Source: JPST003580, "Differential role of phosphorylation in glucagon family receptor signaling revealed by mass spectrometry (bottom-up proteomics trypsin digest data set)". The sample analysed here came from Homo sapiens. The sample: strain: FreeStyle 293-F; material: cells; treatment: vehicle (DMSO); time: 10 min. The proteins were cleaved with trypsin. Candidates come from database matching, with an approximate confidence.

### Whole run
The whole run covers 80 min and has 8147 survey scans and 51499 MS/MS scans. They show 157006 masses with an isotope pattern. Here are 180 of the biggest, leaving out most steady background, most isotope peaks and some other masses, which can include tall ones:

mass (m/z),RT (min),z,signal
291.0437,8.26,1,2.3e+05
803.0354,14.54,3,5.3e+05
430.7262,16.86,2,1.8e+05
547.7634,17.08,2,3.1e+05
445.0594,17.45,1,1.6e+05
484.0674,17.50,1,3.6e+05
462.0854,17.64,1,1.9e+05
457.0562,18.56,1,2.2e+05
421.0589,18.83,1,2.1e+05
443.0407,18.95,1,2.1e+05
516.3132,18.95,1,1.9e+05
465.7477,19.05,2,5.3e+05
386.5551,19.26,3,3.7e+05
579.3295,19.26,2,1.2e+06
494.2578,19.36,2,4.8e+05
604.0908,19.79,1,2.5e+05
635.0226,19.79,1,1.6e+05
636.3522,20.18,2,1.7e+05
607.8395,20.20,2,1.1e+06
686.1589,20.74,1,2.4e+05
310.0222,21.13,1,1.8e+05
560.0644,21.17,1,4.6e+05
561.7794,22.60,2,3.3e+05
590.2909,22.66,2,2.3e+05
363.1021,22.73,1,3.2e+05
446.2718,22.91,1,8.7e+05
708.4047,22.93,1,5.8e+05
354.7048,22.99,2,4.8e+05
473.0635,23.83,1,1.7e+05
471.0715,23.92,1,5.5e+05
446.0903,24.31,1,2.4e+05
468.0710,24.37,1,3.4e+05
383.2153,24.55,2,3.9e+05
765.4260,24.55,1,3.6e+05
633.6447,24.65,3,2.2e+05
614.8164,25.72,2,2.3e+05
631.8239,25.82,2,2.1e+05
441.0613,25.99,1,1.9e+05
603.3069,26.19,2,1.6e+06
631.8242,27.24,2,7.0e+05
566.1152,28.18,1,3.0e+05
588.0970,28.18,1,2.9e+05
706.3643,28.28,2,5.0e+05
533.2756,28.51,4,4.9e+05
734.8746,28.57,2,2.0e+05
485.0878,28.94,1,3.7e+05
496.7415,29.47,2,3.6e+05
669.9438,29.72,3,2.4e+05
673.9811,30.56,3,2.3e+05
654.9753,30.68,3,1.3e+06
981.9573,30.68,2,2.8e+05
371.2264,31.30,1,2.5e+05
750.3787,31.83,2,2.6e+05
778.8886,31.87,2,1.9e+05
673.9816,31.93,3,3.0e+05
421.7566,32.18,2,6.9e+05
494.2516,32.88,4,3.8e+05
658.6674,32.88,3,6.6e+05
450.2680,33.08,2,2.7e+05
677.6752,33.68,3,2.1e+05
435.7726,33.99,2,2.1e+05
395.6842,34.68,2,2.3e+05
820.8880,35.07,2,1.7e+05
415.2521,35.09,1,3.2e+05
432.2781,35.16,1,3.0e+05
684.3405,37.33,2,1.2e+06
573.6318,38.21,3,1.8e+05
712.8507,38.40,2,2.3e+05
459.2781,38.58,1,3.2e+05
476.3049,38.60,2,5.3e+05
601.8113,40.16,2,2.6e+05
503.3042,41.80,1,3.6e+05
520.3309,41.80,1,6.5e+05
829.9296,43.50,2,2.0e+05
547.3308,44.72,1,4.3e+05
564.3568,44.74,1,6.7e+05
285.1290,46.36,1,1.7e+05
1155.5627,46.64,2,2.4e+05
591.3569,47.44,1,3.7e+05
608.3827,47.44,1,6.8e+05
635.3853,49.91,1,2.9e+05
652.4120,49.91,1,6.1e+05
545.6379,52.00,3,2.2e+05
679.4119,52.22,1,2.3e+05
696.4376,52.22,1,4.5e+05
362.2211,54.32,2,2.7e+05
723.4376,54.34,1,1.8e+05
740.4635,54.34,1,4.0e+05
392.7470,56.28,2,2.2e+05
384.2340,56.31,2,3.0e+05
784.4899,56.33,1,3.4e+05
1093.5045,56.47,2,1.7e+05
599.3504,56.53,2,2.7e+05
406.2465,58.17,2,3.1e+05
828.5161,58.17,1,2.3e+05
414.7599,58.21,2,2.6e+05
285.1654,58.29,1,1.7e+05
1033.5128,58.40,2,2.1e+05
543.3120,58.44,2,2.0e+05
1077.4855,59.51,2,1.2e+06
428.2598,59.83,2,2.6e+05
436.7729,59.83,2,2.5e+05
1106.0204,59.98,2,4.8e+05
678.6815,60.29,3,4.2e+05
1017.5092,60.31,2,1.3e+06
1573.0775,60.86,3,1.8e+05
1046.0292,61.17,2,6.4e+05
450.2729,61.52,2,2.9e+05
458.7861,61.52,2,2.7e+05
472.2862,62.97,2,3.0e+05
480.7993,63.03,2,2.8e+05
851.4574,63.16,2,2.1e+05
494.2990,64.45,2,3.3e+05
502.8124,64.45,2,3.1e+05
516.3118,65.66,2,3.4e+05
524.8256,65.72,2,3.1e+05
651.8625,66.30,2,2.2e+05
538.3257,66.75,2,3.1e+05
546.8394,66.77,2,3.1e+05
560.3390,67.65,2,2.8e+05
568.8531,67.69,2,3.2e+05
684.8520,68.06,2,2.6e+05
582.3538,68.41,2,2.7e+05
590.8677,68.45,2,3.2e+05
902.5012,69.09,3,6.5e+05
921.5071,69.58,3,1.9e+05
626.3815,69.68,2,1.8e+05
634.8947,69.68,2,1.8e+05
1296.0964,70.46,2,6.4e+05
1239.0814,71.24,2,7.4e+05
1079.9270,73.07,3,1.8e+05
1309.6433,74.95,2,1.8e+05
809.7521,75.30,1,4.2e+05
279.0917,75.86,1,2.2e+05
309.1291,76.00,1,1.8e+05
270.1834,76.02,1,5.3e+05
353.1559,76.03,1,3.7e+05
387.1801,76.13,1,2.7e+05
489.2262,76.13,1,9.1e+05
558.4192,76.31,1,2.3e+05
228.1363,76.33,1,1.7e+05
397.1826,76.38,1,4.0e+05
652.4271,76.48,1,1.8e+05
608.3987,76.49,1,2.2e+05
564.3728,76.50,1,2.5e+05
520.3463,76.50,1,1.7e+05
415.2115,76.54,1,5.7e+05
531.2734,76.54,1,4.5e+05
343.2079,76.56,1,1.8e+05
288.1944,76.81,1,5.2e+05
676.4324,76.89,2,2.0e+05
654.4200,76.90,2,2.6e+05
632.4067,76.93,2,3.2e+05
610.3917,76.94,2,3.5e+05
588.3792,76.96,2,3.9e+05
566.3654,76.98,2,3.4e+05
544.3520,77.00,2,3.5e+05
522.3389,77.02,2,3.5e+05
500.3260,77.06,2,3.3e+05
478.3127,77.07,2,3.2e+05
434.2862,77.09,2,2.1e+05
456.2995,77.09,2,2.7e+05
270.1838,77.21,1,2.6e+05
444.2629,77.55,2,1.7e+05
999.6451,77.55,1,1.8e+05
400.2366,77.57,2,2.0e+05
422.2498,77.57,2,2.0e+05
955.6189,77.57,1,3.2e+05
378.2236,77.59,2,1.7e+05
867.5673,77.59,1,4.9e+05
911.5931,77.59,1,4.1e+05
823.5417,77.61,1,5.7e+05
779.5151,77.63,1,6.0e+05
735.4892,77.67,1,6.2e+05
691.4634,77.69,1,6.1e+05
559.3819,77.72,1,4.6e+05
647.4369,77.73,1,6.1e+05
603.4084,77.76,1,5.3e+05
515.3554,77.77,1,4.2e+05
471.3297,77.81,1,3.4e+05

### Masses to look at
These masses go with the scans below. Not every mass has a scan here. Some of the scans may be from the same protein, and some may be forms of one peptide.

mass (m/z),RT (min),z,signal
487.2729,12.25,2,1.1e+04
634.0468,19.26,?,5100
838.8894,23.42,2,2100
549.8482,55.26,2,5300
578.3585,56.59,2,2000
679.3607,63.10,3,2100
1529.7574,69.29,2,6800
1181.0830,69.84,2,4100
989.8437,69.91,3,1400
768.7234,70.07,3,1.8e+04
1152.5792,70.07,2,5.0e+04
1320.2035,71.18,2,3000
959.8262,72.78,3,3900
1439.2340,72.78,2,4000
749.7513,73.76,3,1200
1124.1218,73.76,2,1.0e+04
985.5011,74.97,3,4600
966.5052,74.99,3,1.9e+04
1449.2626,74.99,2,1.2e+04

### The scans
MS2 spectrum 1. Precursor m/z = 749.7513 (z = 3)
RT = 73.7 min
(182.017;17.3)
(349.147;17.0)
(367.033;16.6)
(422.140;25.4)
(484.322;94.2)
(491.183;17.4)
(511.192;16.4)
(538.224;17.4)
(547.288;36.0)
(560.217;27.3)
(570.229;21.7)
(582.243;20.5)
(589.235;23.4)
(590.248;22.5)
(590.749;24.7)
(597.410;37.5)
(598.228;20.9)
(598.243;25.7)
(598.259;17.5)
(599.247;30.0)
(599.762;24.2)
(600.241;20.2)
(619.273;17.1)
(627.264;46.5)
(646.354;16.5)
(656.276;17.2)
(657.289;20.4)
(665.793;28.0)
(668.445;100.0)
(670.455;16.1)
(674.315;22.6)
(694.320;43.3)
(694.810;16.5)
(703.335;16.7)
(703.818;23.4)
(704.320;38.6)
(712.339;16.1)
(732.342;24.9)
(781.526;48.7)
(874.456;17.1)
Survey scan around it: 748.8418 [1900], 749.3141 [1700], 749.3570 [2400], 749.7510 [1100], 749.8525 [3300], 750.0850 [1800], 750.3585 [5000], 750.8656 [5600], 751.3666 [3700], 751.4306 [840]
Rank 1: VGQYVVDLTSFEQLALPVLR (good)
Source protein: Cancer-related nucleoside-triphosphatase (NTPCR, Q9BSD7)
Assigned peaks: 668.445 is y6, 484.322 is y4, 781.526 is y7, 597.410 is y5, 547.288 is b5, 874.456 is b8, 349.147 is int(GQY), 646.354 is b6

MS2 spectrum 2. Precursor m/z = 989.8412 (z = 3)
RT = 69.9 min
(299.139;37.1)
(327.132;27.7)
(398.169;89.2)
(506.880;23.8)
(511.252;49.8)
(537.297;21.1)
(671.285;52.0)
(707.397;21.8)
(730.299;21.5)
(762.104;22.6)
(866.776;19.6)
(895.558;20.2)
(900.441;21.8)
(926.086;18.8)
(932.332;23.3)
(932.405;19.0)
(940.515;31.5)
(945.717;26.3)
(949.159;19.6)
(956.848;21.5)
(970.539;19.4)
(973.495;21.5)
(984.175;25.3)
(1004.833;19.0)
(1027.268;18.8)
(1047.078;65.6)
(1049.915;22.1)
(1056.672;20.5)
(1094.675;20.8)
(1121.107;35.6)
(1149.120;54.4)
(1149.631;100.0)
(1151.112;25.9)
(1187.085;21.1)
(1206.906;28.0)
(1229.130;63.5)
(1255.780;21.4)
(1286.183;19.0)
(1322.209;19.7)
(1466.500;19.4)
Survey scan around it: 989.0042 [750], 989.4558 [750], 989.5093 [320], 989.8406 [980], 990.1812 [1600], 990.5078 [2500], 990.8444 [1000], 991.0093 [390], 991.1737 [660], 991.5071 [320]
Rank 1: YYALC(+57.02)GFGGVLSC(+57.02)GLTH(+57.02)TAVVPLDLVK (speculative) / YYALC(+57.02)GFGGVLSC(+57.02)GLTHTAVVPLD(+57.02)LVK (speculative)
Source protein: a variant or close relative of Solute carrier family 25 member 3 (SLC25A3, Q00325), if the peptide is right
Assigned peaks, assuming the first: 1149.631 is y22^2 13C, 398.169 is b3, 1047.078 is y20^2, 1229.130 is y23^2, 1149.120 is y22^2, 671.285 is b5, 511.252 is b4, 299.139 is a2, 940.515 is y17^2, 327.132 is b2

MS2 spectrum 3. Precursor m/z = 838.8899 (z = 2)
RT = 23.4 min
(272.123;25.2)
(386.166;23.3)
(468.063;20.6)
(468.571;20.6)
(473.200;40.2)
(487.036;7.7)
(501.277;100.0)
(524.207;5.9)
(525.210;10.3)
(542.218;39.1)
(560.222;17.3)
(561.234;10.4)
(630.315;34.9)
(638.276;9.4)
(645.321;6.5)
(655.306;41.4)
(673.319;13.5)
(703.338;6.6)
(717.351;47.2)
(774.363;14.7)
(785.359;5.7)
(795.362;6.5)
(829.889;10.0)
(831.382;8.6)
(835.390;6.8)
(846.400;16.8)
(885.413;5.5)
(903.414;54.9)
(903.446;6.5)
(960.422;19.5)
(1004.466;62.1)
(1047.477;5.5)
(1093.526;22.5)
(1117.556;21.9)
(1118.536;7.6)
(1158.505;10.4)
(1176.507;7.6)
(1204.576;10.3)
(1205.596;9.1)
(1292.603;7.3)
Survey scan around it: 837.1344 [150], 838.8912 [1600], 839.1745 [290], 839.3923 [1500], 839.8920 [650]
Rank 1: (+57.02)-VDNSSLTGESEPQTR (fair)
Source protein: Sodium/potassium-transporting ATPase subunit alpha-1 (ATP1A1, P05023) (or a close relative), if the peptide is right
Assigned peaks: 501.277 is y4, 1004.466 is y9, 903.414 is y8, 717.351 is y6, 655.306 is b6-H2O, 473.200 is b4, 542.218 is b5-H2O, 630.315 is y5, 272.123 is b2, 386.166 is b3, 1117.556 is y10, 960.422 is b9, 560.222 is b5, 846.400 is y7, 774.363 is b7, 673.319 is b6, 1158.505 is b11-H2O, 1204.576 is y11, 829.889 is precursor-H2O^2, 831.382 is b8, 1176.507 is b11, 703.338 is y13^2, 645.321 is a6, 885.413 is y8-H2O, 1047.477 is b10

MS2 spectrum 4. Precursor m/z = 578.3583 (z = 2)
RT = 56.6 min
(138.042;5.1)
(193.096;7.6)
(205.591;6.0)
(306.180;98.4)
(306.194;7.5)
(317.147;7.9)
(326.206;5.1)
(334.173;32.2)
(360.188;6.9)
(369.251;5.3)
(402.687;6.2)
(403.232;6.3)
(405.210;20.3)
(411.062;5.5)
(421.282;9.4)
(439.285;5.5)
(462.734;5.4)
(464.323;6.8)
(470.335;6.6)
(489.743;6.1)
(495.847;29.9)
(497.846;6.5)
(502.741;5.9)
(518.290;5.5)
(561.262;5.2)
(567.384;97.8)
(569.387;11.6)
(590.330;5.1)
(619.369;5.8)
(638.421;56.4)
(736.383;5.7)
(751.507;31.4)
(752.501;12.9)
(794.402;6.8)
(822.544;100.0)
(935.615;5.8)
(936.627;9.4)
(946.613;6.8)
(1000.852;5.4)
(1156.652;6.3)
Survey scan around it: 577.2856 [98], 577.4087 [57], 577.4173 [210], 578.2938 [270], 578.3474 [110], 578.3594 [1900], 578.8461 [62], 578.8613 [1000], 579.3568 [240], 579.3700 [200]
Rank 1: (+57.02)-YLAIAPPIIK (fair)
Source protein: DNA damage-binding protein 1 (DDB1, Q16531), if the peptide is right
Assigned peaks: 822.544 is y8, 306.180 is a2, 567.384 is y5, 638.421 is y6, 334.173 is b2, 751.507 is y7, 405.210 is b3, 421.282 is int(PPII), 193.096 is a1, 470.335 is y4, 935.615 is y9, 518.290 is b4, 369.251 is int(LAIA)

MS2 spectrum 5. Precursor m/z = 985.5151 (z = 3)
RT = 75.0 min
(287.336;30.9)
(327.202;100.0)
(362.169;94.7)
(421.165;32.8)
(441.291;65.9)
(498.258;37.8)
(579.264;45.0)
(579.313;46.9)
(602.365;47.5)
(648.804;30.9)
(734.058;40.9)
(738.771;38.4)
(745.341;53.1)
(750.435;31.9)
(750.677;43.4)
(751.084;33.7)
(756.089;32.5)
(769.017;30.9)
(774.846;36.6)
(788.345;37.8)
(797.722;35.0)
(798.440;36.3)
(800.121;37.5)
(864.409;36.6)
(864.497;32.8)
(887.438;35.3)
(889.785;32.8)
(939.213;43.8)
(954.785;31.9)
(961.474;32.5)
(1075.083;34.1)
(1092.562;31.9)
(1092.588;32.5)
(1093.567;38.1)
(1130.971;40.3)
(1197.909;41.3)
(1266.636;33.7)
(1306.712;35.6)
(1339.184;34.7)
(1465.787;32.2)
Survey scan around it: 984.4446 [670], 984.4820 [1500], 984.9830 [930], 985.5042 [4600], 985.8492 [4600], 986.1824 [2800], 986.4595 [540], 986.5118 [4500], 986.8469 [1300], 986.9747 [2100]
Rank 1: NVLIFDLGGGTFDVSILTIDDGIFE(+57.02)VK (speculative)
Source protein: Heat shock 70 kDa protein 1A (HSPA1A, P0DMV8), if the peptide is right
Assigned peaks: 327.202 is b3, 579.313 is y4, 1093.567 is y9 13C, 798.440 is b7-NH3, 1306.712 is y11, 961.474 is y8-H2O, 1092.562 is y9

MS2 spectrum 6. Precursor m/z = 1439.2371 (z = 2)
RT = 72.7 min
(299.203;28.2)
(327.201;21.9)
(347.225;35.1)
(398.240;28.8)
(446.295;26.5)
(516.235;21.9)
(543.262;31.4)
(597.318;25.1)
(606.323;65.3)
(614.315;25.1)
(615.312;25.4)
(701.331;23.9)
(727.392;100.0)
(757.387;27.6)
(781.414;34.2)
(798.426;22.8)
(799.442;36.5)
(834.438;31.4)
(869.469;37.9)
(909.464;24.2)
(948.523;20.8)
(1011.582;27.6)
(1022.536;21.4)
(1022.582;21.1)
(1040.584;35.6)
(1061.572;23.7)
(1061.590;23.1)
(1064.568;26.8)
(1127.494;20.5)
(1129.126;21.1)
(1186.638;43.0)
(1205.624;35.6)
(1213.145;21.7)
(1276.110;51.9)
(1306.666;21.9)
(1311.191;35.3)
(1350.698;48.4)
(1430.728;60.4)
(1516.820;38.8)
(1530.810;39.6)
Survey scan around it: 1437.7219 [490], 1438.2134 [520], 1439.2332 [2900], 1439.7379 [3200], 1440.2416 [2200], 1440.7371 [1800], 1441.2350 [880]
Rank 1: NLVSEAIAAGIFNDLGSGSNIDLC(+57.02)VISK (good)
Source protein: Proteasome subunit beta type-7 (PSMB7, Q99436)
Assigned peaks: 727.392 is b7, 606.323 is y5, 1430.728 is precursor-NH3^2, 1276.110 is y25^2, 1186.638 is b12, 869.469 is b9, 1205.624 is y11, 347.225 is y3, 781.414 is b8-NH3, 834.438 is y7, 299.203 is a3, 446.295 is y4, 614.315 is b6, 909.464 is b10-NH3, 1061.572 is y9, 798.426 is b8, 327.201 is b3, 1022.536 is b11-NH3

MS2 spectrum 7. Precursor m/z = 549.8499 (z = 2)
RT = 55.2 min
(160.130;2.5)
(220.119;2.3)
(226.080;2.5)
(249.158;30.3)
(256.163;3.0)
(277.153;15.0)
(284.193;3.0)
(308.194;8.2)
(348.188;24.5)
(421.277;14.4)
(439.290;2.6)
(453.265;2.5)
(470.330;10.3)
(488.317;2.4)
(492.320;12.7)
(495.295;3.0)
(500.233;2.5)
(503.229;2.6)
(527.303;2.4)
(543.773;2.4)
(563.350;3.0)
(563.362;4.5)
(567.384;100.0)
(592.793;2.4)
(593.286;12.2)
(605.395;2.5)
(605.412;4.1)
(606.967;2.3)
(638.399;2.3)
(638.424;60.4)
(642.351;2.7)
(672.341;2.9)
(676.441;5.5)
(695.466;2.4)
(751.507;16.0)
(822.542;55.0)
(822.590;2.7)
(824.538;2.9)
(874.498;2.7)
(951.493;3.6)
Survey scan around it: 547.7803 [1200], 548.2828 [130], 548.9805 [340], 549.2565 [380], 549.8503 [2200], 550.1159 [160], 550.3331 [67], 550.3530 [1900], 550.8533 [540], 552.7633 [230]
Rank 1: YLAIAPPIIK (firm)
Source protein: DNA damage-binding protein 1 (DDB1, Q16531)
Assigned peaks: 567.384 is y5, 638.424 is y6, 822.542 is y8, 249.158 is a2, 348.188 is b3, 751.507 is y7, 277.153 is b2, 421.277 is int(PPII), 470.330 is y4, 308.194 is int(PPI), 256.163 is int(AIA), 284.193 is y5^2

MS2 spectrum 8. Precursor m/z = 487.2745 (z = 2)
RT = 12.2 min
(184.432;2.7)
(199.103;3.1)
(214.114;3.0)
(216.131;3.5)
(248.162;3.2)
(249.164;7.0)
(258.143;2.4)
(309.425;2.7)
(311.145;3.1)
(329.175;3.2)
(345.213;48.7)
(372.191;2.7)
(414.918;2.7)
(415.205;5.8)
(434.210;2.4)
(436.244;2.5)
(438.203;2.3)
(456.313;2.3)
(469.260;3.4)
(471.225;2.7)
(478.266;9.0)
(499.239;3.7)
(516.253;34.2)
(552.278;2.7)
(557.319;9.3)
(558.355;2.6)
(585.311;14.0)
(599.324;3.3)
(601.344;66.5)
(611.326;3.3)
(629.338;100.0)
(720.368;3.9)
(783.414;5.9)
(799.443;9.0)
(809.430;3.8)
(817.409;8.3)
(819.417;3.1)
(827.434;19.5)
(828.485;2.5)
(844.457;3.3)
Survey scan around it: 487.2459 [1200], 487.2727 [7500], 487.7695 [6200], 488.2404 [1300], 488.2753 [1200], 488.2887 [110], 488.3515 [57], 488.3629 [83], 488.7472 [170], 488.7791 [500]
Rank 1: (+57.02)-RNSTIPTK (fair)
Source protein: Heat shock 70 kDa protein 1A (HSPA1A, P0DMV8) (or a close relative), if the peptide is right
Assigned peaks: 629.338 is b5, 601.344 is a5, 345.213 is y3, 516.253 is b4, 827.434 is b7, 478.266 is precursor-H2O^2, 799.443 is a7, 415.205 is b3, 809.430 is b7-H2O, 611.326 is b5-H2O, 248.162 is y2, 311.145 is b2-NH3

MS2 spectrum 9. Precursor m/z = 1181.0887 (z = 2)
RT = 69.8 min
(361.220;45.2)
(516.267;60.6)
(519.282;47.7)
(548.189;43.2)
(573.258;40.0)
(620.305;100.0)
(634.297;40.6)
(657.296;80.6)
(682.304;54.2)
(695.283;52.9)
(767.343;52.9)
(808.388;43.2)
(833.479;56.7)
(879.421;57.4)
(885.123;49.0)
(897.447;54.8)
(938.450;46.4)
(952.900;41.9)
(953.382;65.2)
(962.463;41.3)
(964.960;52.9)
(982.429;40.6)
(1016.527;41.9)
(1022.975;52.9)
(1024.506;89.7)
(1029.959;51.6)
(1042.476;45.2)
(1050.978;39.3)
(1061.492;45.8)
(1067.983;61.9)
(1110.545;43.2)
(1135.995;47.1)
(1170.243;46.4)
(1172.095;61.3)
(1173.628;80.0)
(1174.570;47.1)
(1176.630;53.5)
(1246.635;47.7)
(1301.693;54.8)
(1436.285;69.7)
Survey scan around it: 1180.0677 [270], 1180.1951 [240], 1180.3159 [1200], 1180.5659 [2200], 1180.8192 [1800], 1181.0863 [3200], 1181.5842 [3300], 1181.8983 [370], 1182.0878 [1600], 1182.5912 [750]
Rank 1: SINPDEAVAYGAAVQAAILM(+57.02)GDK (speculative) / SINPDEAVAYGAAVQAAILMGD(+57.02)K (speculative)
Source protein: Heat shock 70 kDa protein 1A (HSPA1A, P0DMV8) (or a close relative), if the peptide is right
Assigned peaks, assuming the first: 620.305 is y5, 1173.628 is y11, 1172.095 is precursor-H2O^2, 879.421 is b9-H2O, 897.447 is b9, 1301.693 is y13, 1042.476 is b10-H2O, 808.388 is b8-H2O

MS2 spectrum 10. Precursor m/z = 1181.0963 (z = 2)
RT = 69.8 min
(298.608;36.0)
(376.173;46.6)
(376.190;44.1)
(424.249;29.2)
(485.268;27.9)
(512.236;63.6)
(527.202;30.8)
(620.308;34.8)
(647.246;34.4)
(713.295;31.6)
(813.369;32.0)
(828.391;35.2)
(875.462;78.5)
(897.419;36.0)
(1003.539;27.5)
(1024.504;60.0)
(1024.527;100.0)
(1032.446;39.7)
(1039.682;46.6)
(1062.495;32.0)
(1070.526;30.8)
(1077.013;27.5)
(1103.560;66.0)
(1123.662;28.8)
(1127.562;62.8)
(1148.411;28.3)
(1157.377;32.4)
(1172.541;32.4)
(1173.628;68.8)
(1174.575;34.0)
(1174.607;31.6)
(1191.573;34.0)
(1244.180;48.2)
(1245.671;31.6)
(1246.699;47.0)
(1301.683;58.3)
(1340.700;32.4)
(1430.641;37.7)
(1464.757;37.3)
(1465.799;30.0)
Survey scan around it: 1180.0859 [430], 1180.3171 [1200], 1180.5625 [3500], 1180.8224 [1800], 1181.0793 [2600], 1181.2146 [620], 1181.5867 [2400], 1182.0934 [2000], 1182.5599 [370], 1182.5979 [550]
Rank 1: SINPDEAVAYGAAVQAAILMGD(+57.02)K (speculative) / SINPDEAVAYGAAVQAAILM(+57.02)GDK (speculative)
Source protein: Heat shock 70 kDa protein 1A (HSPA1A, P0DMV8) (or a close relative), if the peptide is right
Assigned peaks, assuming the first: 875.462 is y8, 1173.628 is y11, 512.236 is int(PDEAV), 1301.683 is y13, 376.190 is y3, 1464.757 is y14, 897.419 is b9, 620.308 is y5, 1003.539 is y9

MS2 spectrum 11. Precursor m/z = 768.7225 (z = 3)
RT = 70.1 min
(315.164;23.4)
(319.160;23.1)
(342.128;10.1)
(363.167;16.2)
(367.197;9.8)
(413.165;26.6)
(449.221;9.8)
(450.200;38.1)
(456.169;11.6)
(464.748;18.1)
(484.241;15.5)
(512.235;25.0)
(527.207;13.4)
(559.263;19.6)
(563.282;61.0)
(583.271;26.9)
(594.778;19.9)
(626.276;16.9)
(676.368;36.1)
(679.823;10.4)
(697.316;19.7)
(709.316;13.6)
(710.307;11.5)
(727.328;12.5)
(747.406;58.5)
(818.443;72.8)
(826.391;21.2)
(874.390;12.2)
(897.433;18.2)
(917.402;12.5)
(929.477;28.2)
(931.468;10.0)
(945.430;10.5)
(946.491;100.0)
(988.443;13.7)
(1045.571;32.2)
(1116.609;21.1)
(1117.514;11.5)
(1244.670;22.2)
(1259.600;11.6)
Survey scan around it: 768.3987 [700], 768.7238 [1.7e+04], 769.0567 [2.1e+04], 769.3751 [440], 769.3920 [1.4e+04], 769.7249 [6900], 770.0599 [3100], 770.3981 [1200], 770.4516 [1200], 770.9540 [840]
Rank 1: SINPDEAVAYGAAVQAAILMGDK (firm)
Source protein: Heat shock 70 kDa protein 1A (HSPA1A, P0DMV8) (or a close relative)
Assigned peaks: 946.491 is y9, 818.443 is y8, 563.282 is y5, 747.406 is y7, 450.200 is y4, 676.368 is y6, 1045.571 is y10, 929.477 is y9-NH3, 583.271 is int(PDEAVA), 413.165 is int(PDEA), 512.235 is int(PDEAV), 315.164 is b3, 319.160 is y3, 1244.670 is y13, 826.391 is b8, 1116.609 is y11, 897.433 is b9, 464.748 is y9-H2O^2, 363.167 is int(AYGA), 709.316 is b7-H2O, 727.328 is b7, 1259.600 is b13, 456.169 is int(NPDE), 710.307 is b7-NH3, 1117.514 is b11, 342.128 is int(PDE)

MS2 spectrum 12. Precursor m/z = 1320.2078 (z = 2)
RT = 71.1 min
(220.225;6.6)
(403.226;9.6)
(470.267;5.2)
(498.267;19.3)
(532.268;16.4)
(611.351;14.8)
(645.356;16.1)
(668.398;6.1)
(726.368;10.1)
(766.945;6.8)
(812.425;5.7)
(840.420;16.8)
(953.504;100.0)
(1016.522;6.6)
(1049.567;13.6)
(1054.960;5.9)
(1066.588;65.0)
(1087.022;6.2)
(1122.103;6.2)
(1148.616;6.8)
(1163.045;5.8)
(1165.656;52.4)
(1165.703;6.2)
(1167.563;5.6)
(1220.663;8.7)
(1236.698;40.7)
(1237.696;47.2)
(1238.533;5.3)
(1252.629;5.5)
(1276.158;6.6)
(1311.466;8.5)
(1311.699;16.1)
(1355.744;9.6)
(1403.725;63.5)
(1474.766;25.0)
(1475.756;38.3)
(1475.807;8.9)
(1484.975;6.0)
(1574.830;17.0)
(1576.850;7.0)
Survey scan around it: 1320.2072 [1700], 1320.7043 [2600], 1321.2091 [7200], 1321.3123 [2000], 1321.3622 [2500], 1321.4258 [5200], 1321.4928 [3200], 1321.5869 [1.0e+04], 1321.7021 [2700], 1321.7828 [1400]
Rank 1: (+57.02)-INNVIDNLIVAPGTFEVQIEEVR (fair)
Source protein: Interleukin enhancer-binding factor 2 (ILF2, Q12905), if the peptide is right
Assigned peaks: 953.504 is b8, 1066.588 is b9, 1403.725 is y12, 1165.656 is b10, 1237.696 is b11 13C, 1236.698 is b11, 1474.766 is y13, 498.267 is b4, 840.420 is b7, 532.268 is y4, 645.356 is y5, 1311.699 is precursor-NH3^2, 611.351 is b5, 1049.567 is b9-NH3, 726.368 is b6, 403.226 is y3, 812.425 is a7

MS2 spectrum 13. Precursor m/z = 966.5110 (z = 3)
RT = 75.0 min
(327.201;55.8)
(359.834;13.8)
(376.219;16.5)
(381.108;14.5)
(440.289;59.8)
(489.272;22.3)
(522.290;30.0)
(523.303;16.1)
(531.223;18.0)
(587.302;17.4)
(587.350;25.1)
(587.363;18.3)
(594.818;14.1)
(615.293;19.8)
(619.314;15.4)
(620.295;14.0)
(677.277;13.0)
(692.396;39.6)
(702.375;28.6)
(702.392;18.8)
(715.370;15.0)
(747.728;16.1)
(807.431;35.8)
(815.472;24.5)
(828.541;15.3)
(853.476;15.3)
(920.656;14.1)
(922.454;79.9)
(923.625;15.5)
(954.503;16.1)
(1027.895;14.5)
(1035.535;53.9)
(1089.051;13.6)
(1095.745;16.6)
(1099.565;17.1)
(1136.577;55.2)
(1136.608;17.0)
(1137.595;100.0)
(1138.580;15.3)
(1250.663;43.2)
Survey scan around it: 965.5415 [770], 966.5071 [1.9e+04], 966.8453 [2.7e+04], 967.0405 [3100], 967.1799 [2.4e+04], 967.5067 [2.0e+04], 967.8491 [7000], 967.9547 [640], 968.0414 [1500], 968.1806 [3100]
Rank 1: NVLIFDLGGGTFDVSILTIDDGIFEVK (good)
Source protein: Heat shock 70 kDa protein 1A (HSPA1A, P0DMV8)
Assigned peaks: 922.454 is y8, 440.289 is b4, 327.201 is b3, 1136.577 is y10, 1035.535 is y9, 692.396 is y6, 807.431 is y7, 522.290 is y4, 702.375 is b6, 587.350 is b5, 815.472 is b7, 489.272 is int(LIFD)

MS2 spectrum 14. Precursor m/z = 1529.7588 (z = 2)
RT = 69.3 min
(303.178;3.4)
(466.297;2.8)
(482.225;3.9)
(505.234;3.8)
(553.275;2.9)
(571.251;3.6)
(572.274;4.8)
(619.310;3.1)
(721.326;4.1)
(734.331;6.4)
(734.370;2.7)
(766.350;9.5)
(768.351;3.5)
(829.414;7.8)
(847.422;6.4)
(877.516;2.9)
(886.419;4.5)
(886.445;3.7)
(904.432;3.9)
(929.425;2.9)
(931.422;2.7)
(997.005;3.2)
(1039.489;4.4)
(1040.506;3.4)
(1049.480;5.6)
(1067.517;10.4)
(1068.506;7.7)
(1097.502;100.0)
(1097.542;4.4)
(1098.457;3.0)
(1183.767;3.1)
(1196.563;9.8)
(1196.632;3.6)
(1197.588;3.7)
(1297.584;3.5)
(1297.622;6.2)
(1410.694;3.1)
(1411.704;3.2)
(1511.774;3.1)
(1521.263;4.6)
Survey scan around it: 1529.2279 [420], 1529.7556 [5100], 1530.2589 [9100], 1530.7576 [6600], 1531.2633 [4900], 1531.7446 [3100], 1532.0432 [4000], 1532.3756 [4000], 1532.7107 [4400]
Rank 1: (+57.02)-EIAEAYLGYPVTNAVITVPAYFNDSQR (speculative)
Source protein: Heat shock 70 kDa protein 1A (HSPA1A, P0DMV8), if the peptide is right
Assigned peaks: 1097.502 is y9, 1067.517 is b9, 1196.563 is y10, 766.350 is y6, 829.414 is b7-H2O, 734.331 is b6, 847.422 is b7, 1297.622 is y11, 1049.480 is b9-H2O, 1521.263 is precursor-NH3^2, 886.419 is b8-H2O, 1097.542 is y20-H2O^2, 904.432 is b8, 482.225 is b4-H2O, 505.234 is y4, 303.178 is y2, 1411.704 is y12 13C, 1410.694 is y12, 929.425 is y7

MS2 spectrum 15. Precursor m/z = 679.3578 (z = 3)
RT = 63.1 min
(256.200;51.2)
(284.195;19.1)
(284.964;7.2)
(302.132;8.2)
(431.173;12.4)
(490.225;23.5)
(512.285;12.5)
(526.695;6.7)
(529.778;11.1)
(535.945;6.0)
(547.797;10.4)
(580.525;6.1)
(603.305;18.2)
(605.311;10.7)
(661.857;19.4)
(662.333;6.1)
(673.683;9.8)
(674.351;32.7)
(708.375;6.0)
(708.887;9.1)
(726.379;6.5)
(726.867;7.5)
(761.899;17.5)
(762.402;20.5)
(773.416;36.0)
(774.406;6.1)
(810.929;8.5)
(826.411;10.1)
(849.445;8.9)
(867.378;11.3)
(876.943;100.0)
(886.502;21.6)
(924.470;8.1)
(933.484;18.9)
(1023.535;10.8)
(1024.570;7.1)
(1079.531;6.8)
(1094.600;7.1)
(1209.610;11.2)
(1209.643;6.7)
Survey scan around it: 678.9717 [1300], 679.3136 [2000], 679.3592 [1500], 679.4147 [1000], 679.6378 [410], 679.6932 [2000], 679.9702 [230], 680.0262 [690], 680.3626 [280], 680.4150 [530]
Rank 1: (+57.02)-ILTEAEIDAHLVALAERD (fair)
Source protein: Proteasome subunit alpha type-6 (PSMA6, P60900), if the peptide is right
Assigned peaks: 876.943 is y16^2, 256.200 is a2, 773.416 is y7, 674.351 is y6, 490.225 is y4, 886.502 is y8, 762.402 is y14^2 13C, 661.857 is y12^2, 284.195 is b2, 933.484 is y17^2, 603.305 is y5, 761.899 is y14^2, 512.285 is y9^2, 1209.610 is y11, 605.311 is y11^2, 547.797 is y10^2, 826.411 is y15^2, 673.683 is precursor-NH3^3, 924.470 is b8-H2O, 1094.600 is y10, 726.379 is y13^2, 708.375 is b13-H2O^2

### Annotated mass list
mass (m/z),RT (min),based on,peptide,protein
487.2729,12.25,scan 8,(+57.02)-RNSTIPTK (uncertain),"HSPA1A (or a close relative), if the peptide is right"
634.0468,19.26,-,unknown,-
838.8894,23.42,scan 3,(+57.02)-VDNSSLTGESEPQTR (uncertain),"ATP1A1 (or a close relative), if the peptide is right"
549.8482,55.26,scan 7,YLAIAPPIIK,DDB1
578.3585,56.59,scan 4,(+57.02)-YLAIAPPIIK (uncertain),"DDB1, if the peptide is right"
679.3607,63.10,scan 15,(+57.02)-ILTEAEIDAHLVALAERD (uncertain),"PSMA6, if the peptide is right"
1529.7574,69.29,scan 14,(+57.02)-EIAEAYLGYPVTNAVITVPAYFNDSQR (only a guess),"HSPA1A, if the peptide is right"
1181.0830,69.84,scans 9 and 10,SINPDEAVAYGAAVQAAILM(+57.02)GDK (only a guess),"HSPA1A (or a close relative), if the peptide is right"
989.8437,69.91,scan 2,YYALC(+57.02)GFGGVLSC(+57.02)GLTH(+57.02)TAVVPLDLVK (only a guess),"a variant or close relative of SLC25A3, if the peptide is right"
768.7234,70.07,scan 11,SINPDEAVAYGAAVQAAILMGDK,HSPA1A (or a close relative)
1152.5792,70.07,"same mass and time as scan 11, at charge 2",SINPDEAVAYGAAVQAAILMGDK,HSPA1A (or a close relative)
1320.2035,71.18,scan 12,(+57.02)-INNVIDNLIVAPGTFEVQIEEVR (uncertain),"ILF2, if the peptide is right"
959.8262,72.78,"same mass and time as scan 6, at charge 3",NLVSEAIAAGIFNDLGSGSNIDLC(+57.02)VISK,PSMB7
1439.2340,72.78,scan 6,NLVSEAIAAGIFNDLGSGSNIDLC(+57.02)VISK,PSMB7
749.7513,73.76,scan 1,VGQYVVDLTSFEQLALPVLR,NTPCR
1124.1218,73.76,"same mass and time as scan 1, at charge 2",VGQYVVDLTSFEQLALPVLR,NTPCR
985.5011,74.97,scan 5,NVLIFDLGGGTFDVSILTIDDGIFE(+57.02)VK (only a guess),"HSPA1A, if the peptide is right"
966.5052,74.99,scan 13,NVLIFDLGGGTFDVSILTIDDGIFEVK,HSPA1A
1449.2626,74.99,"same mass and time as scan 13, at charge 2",NVLIFDLGGGTFDVSILTIDDGIFEVK,HSPA1A

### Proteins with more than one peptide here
- Scans 11 and 13: 2 peptides of Heat shock 70 kDa protein 1A (HSPA1A, P0DMV8). These scans cover residues 194-220 and 362-384 of its 641 residues. 1 of the peptides could also come from a close relative. Scans 5, 8, 9, 10 and 14 may belong here too.